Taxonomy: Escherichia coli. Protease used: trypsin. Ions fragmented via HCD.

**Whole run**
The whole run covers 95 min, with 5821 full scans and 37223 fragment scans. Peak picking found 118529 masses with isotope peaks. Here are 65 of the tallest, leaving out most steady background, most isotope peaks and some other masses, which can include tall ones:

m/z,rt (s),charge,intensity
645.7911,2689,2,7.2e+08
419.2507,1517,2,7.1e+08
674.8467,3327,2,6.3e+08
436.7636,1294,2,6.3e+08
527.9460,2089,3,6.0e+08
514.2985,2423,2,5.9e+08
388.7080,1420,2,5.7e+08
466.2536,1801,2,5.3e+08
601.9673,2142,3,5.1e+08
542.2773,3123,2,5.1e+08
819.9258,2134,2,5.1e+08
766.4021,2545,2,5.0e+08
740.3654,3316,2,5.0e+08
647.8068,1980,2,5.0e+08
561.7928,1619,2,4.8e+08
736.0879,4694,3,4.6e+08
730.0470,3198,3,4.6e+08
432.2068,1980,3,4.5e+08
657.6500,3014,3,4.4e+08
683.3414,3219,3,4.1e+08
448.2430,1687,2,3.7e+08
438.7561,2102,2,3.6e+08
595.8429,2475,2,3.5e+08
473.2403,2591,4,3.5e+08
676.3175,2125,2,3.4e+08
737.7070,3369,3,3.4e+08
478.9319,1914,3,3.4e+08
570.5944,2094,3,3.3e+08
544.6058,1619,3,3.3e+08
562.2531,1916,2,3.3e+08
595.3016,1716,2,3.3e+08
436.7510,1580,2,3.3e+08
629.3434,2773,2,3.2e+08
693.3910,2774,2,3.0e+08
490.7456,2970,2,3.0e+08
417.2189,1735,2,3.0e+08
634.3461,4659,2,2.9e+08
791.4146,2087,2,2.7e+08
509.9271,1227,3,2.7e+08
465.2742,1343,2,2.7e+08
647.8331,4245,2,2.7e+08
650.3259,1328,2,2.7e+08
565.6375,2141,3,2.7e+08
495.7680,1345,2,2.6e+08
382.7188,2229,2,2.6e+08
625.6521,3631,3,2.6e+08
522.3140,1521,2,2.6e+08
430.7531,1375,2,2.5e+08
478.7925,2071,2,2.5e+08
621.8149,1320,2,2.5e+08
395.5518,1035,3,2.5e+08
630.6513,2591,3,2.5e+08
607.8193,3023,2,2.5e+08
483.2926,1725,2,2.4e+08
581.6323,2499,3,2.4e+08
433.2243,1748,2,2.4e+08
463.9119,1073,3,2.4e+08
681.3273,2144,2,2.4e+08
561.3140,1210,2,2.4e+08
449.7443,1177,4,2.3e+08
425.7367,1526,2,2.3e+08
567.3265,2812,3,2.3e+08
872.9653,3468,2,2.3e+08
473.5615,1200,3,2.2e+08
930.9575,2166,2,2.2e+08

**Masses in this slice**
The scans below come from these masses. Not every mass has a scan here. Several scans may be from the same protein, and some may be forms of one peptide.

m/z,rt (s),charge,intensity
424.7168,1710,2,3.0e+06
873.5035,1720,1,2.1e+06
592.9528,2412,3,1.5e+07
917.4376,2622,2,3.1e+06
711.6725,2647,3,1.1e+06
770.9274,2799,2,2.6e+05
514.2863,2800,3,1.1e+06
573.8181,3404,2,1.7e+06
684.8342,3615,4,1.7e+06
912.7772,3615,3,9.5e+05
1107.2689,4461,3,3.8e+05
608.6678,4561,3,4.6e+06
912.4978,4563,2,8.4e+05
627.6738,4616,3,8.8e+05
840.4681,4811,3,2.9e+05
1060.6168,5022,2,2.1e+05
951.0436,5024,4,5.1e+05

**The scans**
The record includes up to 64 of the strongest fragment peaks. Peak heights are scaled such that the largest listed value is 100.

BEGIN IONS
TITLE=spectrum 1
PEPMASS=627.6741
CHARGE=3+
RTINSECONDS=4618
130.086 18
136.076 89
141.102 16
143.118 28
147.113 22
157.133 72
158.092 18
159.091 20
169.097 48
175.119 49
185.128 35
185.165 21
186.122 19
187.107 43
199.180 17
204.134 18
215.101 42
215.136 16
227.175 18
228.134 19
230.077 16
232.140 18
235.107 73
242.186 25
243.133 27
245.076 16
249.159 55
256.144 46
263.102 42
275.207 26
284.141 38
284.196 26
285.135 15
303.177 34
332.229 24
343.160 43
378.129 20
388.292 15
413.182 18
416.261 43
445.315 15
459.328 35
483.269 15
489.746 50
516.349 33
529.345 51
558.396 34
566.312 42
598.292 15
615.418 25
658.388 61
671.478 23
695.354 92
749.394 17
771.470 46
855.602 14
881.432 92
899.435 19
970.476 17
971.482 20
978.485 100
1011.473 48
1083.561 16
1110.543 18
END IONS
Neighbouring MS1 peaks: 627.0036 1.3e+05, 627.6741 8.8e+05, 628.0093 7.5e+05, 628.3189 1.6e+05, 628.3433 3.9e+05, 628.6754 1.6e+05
Best candidate: LAH[+57.0215]TTSVDEVLELLAGR
Posterior probability: 0.45
Competing matches: [+57.0215]-LAHTTSVDEVLELLAGR [0.15]
Positional isomers that this scan does not fully resolve.
Ion assignments (best match): a2+ (157.133); y1-NH3+ (158.092); y1+ (175.119); b2+ (185.128); y2+ (232.140); y3+ (303.177); y4+ (416.261); y5+ (529.345); y6+ (658.388); b7-H2O+ (749.394); y7+ (771.470); b9+ (1011.473); b10+ (1110.543)

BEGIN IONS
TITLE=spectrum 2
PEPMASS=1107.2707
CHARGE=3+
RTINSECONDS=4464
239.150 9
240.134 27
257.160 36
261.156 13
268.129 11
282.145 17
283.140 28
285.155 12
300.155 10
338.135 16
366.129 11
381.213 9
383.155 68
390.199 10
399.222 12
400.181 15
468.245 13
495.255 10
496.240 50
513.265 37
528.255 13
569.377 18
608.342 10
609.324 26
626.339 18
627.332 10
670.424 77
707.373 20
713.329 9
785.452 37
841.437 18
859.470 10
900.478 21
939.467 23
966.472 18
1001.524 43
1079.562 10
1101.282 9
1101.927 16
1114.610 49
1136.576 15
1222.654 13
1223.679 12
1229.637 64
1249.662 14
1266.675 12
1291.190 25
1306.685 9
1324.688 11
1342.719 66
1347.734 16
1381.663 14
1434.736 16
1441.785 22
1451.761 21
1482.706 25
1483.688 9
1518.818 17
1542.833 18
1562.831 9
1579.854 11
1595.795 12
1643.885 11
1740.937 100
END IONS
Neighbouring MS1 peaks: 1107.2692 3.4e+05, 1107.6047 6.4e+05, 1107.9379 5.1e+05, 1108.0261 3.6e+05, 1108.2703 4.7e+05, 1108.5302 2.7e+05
Best candidate: unknown

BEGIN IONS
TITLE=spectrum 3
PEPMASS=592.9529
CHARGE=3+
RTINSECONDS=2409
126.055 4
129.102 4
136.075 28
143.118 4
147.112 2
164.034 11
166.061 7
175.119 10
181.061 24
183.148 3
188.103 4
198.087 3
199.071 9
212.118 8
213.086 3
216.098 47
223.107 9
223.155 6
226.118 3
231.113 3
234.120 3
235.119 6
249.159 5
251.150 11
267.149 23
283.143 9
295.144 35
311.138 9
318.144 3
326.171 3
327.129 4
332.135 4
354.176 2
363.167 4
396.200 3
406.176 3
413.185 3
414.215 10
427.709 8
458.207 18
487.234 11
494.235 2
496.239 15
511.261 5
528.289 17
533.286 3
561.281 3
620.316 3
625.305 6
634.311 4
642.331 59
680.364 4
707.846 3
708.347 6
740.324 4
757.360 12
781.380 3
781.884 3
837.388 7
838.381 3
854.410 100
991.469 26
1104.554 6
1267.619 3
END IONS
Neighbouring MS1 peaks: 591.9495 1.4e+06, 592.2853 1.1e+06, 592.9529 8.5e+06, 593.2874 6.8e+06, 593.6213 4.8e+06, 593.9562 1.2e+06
Best candidate: SQFFYIHPDNPQQR
Posterior probability: 0.99
Ion assignments: Imm-Y (136.075); y1+ (175.119); a2+ (188.103); b2-H2O+ (198.087); b2-NH3+ (199.071); int(PD) (213.086); b2+ (216.098); int(IH-CO) (223.155); int(PQ) (226.118); int(HP) (235.119); int(IH) (251.150); int(FF-CO) (267.149); int(FY-CO) (283.143); int(FF) (295.144); int(FY) (311.138); int(PDN) (327.129); int(PQQ) (354.176); b3+ (363.167); int(YIH) (414.215); y7++ (427.709); int(FFY) (458.207); y8-H2O++ (487.234); y8++ (496.239); y4-NH3+ (511.261); y4+ (528.289); int(FYIH) (561.281); y5-NH3+ (625.305); y10++ (634.311); y5+ (642.331); y11++ (707.846); y6+ (757.360); y12++ (781.380); y12++ 13C (781.884); y7-NH3+ (837.388); y7+ (854.410); y8+ (991.469); y9+ (1104.554); y10+ (1267.619)

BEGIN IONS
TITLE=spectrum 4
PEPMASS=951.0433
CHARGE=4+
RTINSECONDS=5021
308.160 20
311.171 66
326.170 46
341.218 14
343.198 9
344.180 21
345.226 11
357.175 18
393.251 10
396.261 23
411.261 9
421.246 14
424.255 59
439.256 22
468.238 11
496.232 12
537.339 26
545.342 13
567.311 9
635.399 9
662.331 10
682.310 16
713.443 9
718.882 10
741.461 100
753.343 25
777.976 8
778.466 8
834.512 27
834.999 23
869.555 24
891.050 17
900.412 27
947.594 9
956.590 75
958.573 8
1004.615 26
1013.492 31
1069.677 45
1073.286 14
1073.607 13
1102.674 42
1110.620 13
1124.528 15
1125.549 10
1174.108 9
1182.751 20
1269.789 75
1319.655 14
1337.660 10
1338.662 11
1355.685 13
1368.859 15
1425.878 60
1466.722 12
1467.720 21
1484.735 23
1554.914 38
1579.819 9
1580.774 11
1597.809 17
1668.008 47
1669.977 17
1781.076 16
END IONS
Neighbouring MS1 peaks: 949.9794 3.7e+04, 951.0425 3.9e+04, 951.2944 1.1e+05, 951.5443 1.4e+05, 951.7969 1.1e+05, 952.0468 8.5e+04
Best candidate: ELTLQPFNHWAFIPVNLILEGVSLLSKPVSLGLR
Posterior probability: 0.99
Ion assignments: int(PVN) (311.171); b3-H2O+ (326.170); int(NLI) (341.218); int(TLQ) (343.198); b3+ (344.180); y3+ (345.226); int(IPVN) (424.255); b4-H2O+ (439.256); int(PFNH) (496.232); int(PVNLI) (537.339); y5+ (545.342); b5-H2O+ (567.311); y12++ (635.399); int(PFNHW) (682.310); y14++ (713.443); y7+ (741.461); int(PFNHWA) (753.343); y15++ (777.976); y16++ (834.512); y8+ (869.555); y17++ (891.050); y18++ (947.594); y9+ (956.590); y19++ (1004.615); y10+ (1069.677); y21++ (1102.674); y11+ (1182.751); y12+ (1269.789); b11-H2O+ (1319.655); b11+ (1337.660); b11+ 13C (1338.662); y13+ (1368.859); y14+ (1425.878); b12-H2O+ (1466.722); b12-NH3+ (1467.720); b12+ (1484.735); y15+ (1554.914); b13-H2O+ (1579.819); b13-NH3+ (1580.774); b13+ (1597.809); y16+ (1668.008); y17+ (1781.076)

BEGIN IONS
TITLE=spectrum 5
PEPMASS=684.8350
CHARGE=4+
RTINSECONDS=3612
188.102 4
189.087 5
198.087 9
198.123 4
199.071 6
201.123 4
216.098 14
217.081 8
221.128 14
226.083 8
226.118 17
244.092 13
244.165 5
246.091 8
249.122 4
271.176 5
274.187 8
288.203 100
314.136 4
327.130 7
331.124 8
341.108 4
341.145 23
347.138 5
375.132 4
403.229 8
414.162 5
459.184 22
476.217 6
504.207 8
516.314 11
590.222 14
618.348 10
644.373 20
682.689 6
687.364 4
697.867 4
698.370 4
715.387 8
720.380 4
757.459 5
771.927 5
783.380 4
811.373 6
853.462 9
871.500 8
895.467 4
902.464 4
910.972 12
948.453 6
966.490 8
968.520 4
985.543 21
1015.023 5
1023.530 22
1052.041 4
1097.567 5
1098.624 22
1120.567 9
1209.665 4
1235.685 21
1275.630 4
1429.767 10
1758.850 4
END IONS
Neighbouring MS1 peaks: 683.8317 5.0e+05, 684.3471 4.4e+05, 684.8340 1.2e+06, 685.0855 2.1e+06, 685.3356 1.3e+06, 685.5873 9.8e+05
Best candidate: [+57.0215]-ASENMTPQDYIGHHLNNLQLDLR
Posterior probability: 0.75
Ion assignments: a2+ (188.102); int(SE-CO) (189.087); b2-H2O+ (198.087); int(PQ-CO) (198.123); int(SE-H2O) (199.071); b2+ (216.098); int(SE) (217.081); int(EN-H2O) (226.083); int(PQ) (226.118); int(EN) (244.092); int(NM) (246.091); y2-NH3+ (271.176); y2+ (288.203); b3-H2O+ (327.130); int(SEN) (331.124); int(PQD) (341.145); int(NMT) (347.138); int(ENM) (375.132); y3+ (403.229); b4+ (459.184); int(PQDY) (504.207); y4+ (516.314); b5+ (590.222); y10++ (618.348); y5+ (644.373); y17+++ (682.689); y12++ (715.387); y6+ (757.459); y13++ (771.927); y14++ (853.462); y7+ (871.500); y15-NH3++ (902.464); y15++ (910.972); y16-NH3++ (966.490); y8-NH3+ (968.520); y8+ (985.543); y17-NH3++ (1015.023); y17++ (1023.530); y9+ (1098.624); y10+ (1235.685); y12+ (1429.767)

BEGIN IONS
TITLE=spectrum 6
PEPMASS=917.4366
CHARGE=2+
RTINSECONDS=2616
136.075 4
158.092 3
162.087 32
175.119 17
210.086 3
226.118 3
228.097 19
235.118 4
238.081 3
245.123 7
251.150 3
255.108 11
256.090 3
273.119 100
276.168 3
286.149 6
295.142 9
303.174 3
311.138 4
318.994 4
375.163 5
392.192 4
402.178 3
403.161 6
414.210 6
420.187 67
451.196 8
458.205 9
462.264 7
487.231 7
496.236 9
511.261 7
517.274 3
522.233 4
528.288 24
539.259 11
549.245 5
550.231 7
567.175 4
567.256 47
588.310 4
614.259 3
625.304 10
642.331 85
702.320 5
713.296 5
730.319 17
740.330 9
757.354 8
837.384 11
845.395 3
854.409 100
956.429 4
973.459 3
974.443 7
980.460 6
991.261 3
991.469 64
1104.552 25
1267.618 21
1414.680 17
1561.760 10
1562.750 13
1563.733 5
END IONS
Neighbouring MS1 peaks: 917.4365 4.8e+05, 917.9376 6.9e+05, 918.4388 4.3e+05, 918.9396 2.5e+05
Compared with scan 3, this peptide measures about 57.02 Da heavier. Recurring here: scan 3's y4+, y5+, y6+, y7+, y8+, y8++, y9+ and y10+. Moved by the same mass: scan 3's b2+ to 273.119, b3+ to 420.187.
Best candidate: [+57.0215]-SQFFYIHPDNPQQR
Posterior probability: 0.75
Ion assignments: Imm-Y (136.075); y1-NH3+ (158.092); y1+ (175.119); int(PQ) (226.118); int(HP) (235.118); a2+ (245.123); int(IH) (251.150); b2-H2O+ (255.108); b2-NH3+ (256.090); b2+ (273.119); y2-NH3+ (286.149); int(FF) (295.142); y2+ (303.174); int(FY) (311.138); a3+ (392.192); b3-H2O+ (402.178); b3-NH3+ (403.161); y3-NH3+ (414.210); b3+ (420.187); int(FFY) (458.205); y8-H2O++ (487.231); y8++ (496.236); y4-NH3+ (511.261); y4+ (528.288); b8++ (539.259); b4-H2O+ (549.245); b4-NH3+ (550.231); b4+ (567.256); y5-NH3+ (625.304); y5+ (642.331); b11++ (702.320); b5-NH3+ (713.296); b5+ (730.319); y6-NH3+ (740.330); y6+ (757.354); y7-NH3+ (837.384); y7+ (854.409); y8-H2O+ (973.459); y8-NH3+ (974.443); b7+ (980.460); y8+ (991.469); y9+ (1104.552); y10+ (1267.618); y11+ (1414.680); y12+ (1561.760); y12+ 13C (1562.750)

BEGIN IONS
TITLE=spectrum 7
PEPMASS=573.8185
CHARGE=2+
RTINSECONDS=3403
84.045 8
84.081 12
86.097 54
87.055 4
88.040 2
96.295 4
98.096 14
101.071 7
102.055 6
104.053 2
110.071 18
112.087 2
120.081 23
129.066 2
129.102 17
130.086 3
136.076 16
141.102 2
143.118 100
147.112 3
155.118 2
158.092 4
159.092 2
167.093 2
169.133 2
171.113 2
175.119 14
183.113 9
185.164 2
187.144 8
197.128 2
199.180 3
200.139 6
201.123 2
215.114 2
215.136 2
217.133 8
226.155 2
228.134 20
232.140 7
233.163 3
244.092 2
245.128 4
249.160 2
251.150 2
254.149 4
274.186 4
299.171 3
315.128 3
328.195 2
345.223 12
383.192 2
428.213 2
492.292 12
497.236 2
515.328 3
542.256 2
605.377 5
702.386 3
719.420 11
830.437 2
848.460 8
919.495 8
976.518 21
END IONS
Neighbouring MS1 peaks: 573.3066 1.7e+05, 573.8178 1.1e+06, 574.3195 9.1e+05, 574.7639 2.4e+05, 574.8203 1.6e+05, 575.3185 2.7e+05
Best candidate: [+57.0215]-LGAENIFLGR
Posterior probability: 0.90
Ion assignments: Imm-E-H2O (84.045); Imm-L/I (86.097); Imm-N (87.055); int(GA-CO) (101.071); Imm-E (102.055); Imm-R-NH3 (112.087); Imm-F (120.081); int(GA) (129.066); a1+ (143.118); y1-NH3+ (158.092); b1+ (171.113); y1+ (175.119); a2+ (200.139); y2-NH3+ (215.114); b2+ (228.134); y2+ (232.140); int(EN) (244.092); b3+ (299.171); int(AEN) (315.128); y3-NH3+ (328.195); y3+ (345.223); b4+ (428.213); y4+ (492.292); b5+ (542.256); y5+ (605.377); y6-NH3+ (702.386); y6+ (719.420); y7+ (848.460); y8+ (919.495); y9+ (976.518)

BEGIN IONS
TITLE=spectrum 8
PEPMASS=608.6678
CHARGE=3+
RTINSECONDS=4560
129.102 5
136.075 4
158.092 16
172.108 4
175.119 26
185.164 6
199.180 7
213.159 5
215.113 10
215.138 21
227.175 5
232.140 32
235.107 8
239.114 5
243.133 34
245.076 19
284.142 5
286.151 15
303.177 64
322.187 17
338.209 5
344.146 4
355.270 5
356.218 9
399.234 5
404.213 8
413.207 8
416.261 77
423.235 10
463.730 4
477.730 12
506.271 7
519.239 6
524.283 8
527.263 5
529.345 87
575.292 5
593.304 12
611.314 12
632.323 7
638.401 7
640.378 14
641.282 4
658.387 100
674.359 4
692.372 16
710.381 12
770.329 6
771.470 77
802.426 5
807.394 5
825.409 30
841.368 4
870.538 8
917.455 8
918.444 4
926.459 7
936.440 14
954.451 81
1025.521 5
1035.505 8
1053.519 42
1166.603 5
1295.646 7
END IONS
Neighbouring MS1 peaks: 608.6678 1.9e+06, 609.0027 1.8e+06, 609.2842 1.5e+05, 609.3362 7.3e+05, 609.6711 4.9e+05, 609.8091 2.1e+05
Best candidate: LAHTTSVDEVLELLAGR
Posterior probability: 0.99
Ion assignments: y1-NH3+ (158.092); y1+ (175.119); int(VL-CO) (185.164); int(LL-CO) (199.180); int(VL) (213.159); y2-NH3+ (215.113); int(LE-CO) (215.138); int(LL) (227.175); y2+ (232.140); int(HT) (239.114); int(LE) (243.133); int(DE) (245.076); y3-NH3+ (286.151); y3+ (303.177); b3+ (322.187); int(LEL-H2O) (338.209); int(VDE) (344.146); int(LEL) (356.218); y4-NH3+ (399.234); b8++ (413.207); y4+ (416.261); b4+ (423.235); b9++ (477.730); b5-H2O+ (506.271); b5+ (524.283); b10++ (527.263); y5+ (529.345); b6-H2O+ (593.304); b6+ (611.314); y6-H2O+ (640.378); y6+ (658.387); b7-H2O+ (692.372); b7+ (710.381); y7+ (771.470); b8-H2O+ (807.394); b8+ (825.409); y8+ (870.538); a9+ (926.459); b9-H2O+ (936.440); b9+ (954.451); a10+ (1025.521); b10-H2O+ (1035.505); b10+ (1053.519); b11+ (1166.603); b12+ (1295.646)

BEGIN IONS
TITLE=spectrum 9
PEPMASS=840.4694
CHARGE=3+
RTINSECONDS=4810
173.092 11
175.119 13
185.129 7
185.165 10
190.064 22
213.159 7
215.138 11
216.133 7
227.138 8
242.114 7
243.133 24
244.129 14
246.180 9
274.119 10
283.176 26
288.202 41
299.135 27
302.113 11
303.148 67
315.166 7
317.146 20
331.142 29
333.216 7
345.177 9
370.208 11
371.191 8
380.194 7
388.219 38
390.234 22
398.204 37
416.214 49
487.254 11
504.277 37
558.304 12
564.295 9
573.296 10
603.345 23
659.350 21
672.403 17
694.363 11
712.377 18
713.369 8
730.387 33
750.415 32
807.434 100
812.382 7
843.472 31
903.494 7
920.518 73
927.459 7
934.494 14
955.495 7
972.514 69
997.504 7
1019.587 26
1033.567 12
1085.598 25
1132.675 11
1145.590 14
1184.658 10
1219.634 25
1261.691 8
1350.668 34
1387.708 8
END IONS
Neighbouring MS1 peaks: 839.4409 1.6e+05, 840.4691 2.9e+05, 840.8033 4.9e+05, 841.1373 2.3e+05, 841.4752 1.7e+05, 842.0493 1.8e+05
Best candidate: ATSGVPGKFQTAIELVIGFVNGSVK
Posterior probability: 0.99
Ion assignments: b2+ (173.092); int(AI) (185.129); int(LV-CO) (185.165); int(LV) (213.159); int(IE-CO) (215.138); b3-H2O+ (242.114); int(IE) (243.133); y5-NH3++ (244.129); y2+ (246.180); int(PGK) (283.176); b4-H2O+ (299.135); b4+ (317.146); y3+ (333.216); int(TSGV) (345.177); a5+ (388.219); y4+ (390.234); b5-H2O+ (398.204); b5+ (416.214); b10++ (487.254); y5+ (504.277); int(PGKFQ) (558.304); b12-H2O++ (564.295); b12++ (573.296); y6+ (603.345); int(PGKFQT) (659.350); b14++ (694.363); y7+ (750.415); y8+ (807.434); y9-NH3+ (903.494); y9+ (920.518); b10-H2O+ (955.495); y10+ (1019.587); y11+ (1132.675); b12+ (1145.590); b14+ (1387.708)

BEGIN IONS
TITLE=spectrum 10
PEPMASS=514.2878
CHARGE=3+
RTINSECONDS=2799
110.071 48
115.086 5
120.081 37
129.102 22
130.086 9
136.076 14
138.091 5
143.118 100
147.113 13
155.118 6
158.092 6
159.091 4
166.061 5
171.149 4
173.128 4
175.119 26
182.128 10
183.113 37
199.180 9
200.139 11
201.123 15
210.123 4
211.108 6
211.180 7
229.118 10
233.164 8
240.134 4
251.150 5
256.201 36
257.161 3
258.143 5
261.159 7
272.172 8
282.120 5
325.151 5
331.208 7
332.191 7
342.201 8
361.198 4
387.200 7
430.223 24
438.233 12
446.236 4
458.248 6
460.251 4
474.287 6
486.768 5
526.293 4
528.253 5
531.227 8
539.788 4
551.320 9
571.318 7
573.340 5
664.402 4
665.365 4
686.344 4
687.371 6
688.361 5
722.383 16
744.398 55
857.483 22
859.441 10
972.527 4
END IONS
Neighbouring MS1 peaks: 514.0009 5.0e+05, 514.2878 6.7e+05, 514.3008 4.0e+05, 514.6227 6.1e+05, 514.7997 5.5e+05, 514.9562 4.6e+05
Best candidate: QVDLIIHGGYLGQK
Posterior probability: 0.99
Ion assignments: Imm-H (110.071); y1-H2O+ (129.102); y1-NH3+ (130.086); Imm-Y (136.076); y2++ (138.091); y1+ (147.113); a2+ (200.139); b2-H2O+ (210.123); b2-NH3+ (211.108); y2-H2O+ (257.161); y2-NH3+ (258.143); b3-H2O+ (325.151); y3+ (332.191); int(DLI) (342.201); y8++ (430.223); b4-H2O+ (438.233); b9-H2O++ (458.248); y9++ (486.768); b10-H2O++ (539.788); b5-H2O+ (551.320); b6-H2O+ (664.402); y6+ (665.365); y7+ (722.383); y8+ (859.441); y9+ (972.527)

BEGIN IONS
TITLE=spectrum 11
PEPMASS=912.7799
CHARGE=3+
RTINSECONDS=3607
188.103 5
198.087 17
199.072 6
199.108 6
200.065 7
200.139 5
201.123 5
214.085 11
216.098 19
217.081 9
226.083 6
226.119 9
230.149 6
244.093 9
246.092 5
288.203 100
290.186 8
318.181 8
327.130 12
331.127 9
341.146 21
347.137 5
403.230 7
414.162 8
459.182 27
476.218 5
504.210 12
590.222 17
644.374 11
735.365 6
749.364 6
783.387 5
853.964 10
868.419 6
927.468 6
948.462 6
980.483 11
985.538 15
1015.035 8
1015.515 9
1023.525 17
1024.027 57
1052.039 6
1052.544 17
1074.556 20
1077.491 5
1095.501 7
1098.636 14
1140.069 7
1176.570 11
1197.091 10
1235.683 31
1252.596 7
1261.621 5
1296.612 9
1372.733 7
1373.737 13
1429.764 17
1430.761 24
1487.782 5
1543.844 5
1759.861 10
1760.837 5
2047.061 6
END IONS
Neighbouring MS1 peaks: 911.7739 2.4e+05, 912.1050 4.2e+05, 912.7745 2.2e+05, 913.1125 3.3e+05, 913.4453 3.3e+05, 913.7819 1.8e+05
Best candidate: [+57.0215]-ASENMTPQDYIGHHLNNLQLDLR
Posterior probability: 0.75
Ion assignments: a2+ (188.103); b2-H2O+ (198.087); int(SE-H2O) (199.072); int(TP) (199.108); b2+ (216.098); int(SE) (217.081); int(EN-H2O) (226.083); int(PQ) (226.119); int(EN) (244.093); int(NM) (246.092); y2+ (288.203); b3-H2O+ (327.130); int(SEN) (331.127); int(PQD) (341.146); int(NMT) (347.137); y3+ (403.230); b4+ (459.182); int(PQDY) (504.210); b5+ (590.222); y5+ (644.374); y8+ (985.538); y17++ (1023.525); y10+ (1235.683); y21-NH3++ (1252.596); y11+ (1372.733); y12+ (1429.764); y12+ 13C (1430.761)

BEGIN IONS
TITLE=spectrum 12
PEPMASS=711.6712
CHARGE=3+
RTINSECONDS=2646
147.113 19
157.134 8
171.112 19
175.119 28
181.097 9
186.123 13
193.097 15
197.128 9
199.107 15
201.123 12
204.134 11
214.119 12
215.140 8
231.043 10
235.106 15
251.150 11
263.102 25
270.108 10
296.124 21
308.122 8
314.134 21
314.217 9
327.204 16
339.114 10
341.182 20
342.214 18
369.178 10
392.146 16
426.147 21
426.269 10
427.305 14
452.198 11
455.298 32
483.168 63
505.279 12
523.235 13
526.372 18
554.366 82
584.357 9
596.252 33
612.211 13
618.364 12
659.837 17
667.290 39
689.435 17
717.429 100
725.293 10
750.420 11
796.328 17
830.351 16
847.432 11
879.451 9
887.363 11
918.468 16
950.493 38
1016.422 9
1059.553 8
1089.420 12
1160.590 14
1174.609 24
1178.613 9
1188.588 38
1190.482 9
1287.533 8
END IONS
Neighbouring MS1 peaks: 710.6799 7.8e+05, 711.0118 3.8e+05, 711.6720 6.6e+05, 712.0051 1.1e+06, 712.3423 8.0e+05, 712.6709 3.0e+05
Best candidate: KGGVIVYPTDSGYALGC[+305.0682]K
Posterior probability: 0.85
Ion assignments: y1+ (147.113); b2+ (186.123); int(GGV) (214.119); int(PTD-H2O) (296.124); int(SGY) (308.122); int(PTD) (314.134); a4+ (314.217); int(GGVI) (327.204); b4+ (342.214); a5+ (427.305); b5+ (455.298); a6+ (526.372); b6+ (554.366); y3+ (612.211); a7+ (689.435); b7+ (717.429); y4+ (725.293); y5+ (796.328); y7+ (1016.422); b12+ (1174.609)

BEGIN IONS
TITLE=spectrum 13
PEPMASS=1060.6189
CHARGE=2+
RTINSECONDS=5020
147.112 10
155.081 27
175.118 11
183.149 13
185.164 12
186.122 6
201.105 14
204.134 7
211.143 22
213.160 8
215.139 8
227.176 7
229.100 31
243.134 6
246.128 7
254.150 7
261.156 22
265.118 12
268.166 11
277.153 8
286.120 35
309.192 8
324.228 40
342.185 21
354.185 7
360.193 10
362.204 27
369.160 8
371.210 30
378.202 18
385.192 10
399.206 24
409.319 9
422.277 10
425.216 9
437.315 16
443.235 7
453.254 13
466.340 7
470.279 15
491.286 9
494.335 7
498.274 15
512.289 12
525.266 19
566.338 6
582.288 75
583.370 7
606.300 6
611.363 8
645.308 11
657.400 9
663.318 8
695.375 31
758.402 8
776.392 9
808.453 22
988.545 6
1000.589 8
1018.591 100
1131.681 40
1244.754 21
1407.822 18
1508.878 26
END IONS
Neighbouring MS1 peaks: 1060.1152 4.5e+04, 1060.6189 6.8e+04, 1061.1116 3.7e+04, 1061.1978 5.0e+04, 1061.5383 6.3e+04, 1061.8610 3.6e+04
Best candidate: LVGPMITYLLPLLIGYTGGK isolated at M+1
Posterior probability: 0.99
Ion assignments: y1+ (147.112); int(GP) (155.081); int(LP-CO) (183.149); a2+ (185.164); y2-H2O+ (186.122); int(PM-CO) (201.105); y2+ (204.134); int(LP) (211.143); b2+ (213.160); int(IT) (215.139); int(LL) (227.176); int(PM) (229.100); int(VGP) (254.150); y3+ (261.156); int(TY) (265.118); int(YL) (277.153); int(GPM) (286.120); int(LLP) (324.228); int(PMI) (342.185); int(ITY-H2O) (360.193); y4+ (362.204); int(ITY) (378.202); int(VGPM) (385.192); int(GPMI) (399.206); int(LLPL) (437.315); int(PMIT) (443.235); a5+ (470.279); int(ITYL) (491.286); int(PLLIG) (494.335); b5+ (498.274); y5+ (525.266); y11++ (566.338); y6+ (582.288); b6+ (611.363); int(PLLIGY) (657.400); y7+ (695.375); y8+ (808.453); b9+ (988.545); y10-H2O+ (1000.589); y10+ (1018.591); y11+ (1131.681); y12+ (1244.754); y13+ (1407.822); y14+ (1508.878)

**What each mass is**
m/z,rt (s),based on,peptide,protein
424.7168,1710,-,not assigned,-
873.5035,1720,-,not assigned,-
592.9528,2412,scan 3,SQFFYIHPDNPQQR,yciO
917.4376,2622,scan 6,[+57.0215]-SQFFYIHPDNPQQR (uncertain),"yciO, if the peptide is right"
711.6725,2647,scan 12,KGGVIVYPTDSGYALGC[+305.0682]K,yciO
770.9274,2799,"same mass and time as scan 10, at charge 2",QVDLIIHGGYLGQK,yciO
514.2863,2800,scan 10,QVDLIIHGGYLGQK,yciO
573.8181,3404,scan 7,[+57.0215]-LGAENIFLGR,mtlA
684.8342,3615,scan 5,[+57.0215]-ASENMTPQDYIGHHLNNLQLDLR (uncertain),"atpB, if the peptide is right"
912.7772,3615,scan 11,[+57.0215]-ASENMTPQDYIGHHLNNLQLDLR (uncertain),"atpB, if the peptide is right"
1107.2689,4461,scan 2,not assigned,-
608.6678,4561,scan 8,LAHTTSVDEVLELLAGR,mtlA
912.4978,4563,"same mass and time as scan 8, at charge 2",LAHTTSVDEVLELLAGR,mtlA
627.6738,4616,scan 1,LAH[+57.0215]TTSVDEVLELLAGR (only a guess),"mtlA, if the peptide is right"
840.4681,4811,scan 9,ATSGVPGKFQTAIELVIGFVNGSVK,atpB
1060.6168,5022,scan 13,LVGPMITYLLPLLIGYTGGK isolated at M+1,mtlA
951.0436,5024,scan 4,ELTLQPFNHWAFIPVNLILEGVSLLSKPVSLGLR,atpB

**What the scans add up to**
- Scans 3, 10 and 12: 3 peptides of Uncharacterized protein YciO (yciO, P0AFR4). These scans cover residues 2-15, 26-43 and 167-180 of its 206 residues. Scan 6 may belong here too.
- Scans 4 and 9: 2 peptides of ATP synthase subunit a (atpB, P0AB99). These scans cover residues 67-91 and 177-210 of its 271 residues. Scans 5 and 11 may belong here too.
- Scans 7, 8 and 13: 3 peptides of PTS system mannitol-specific EIICBA component (mtlA, P00550). These scans cover residues 51-70, 496-505 and 620-636 of its 637 residues. Scan 1 may belong here too.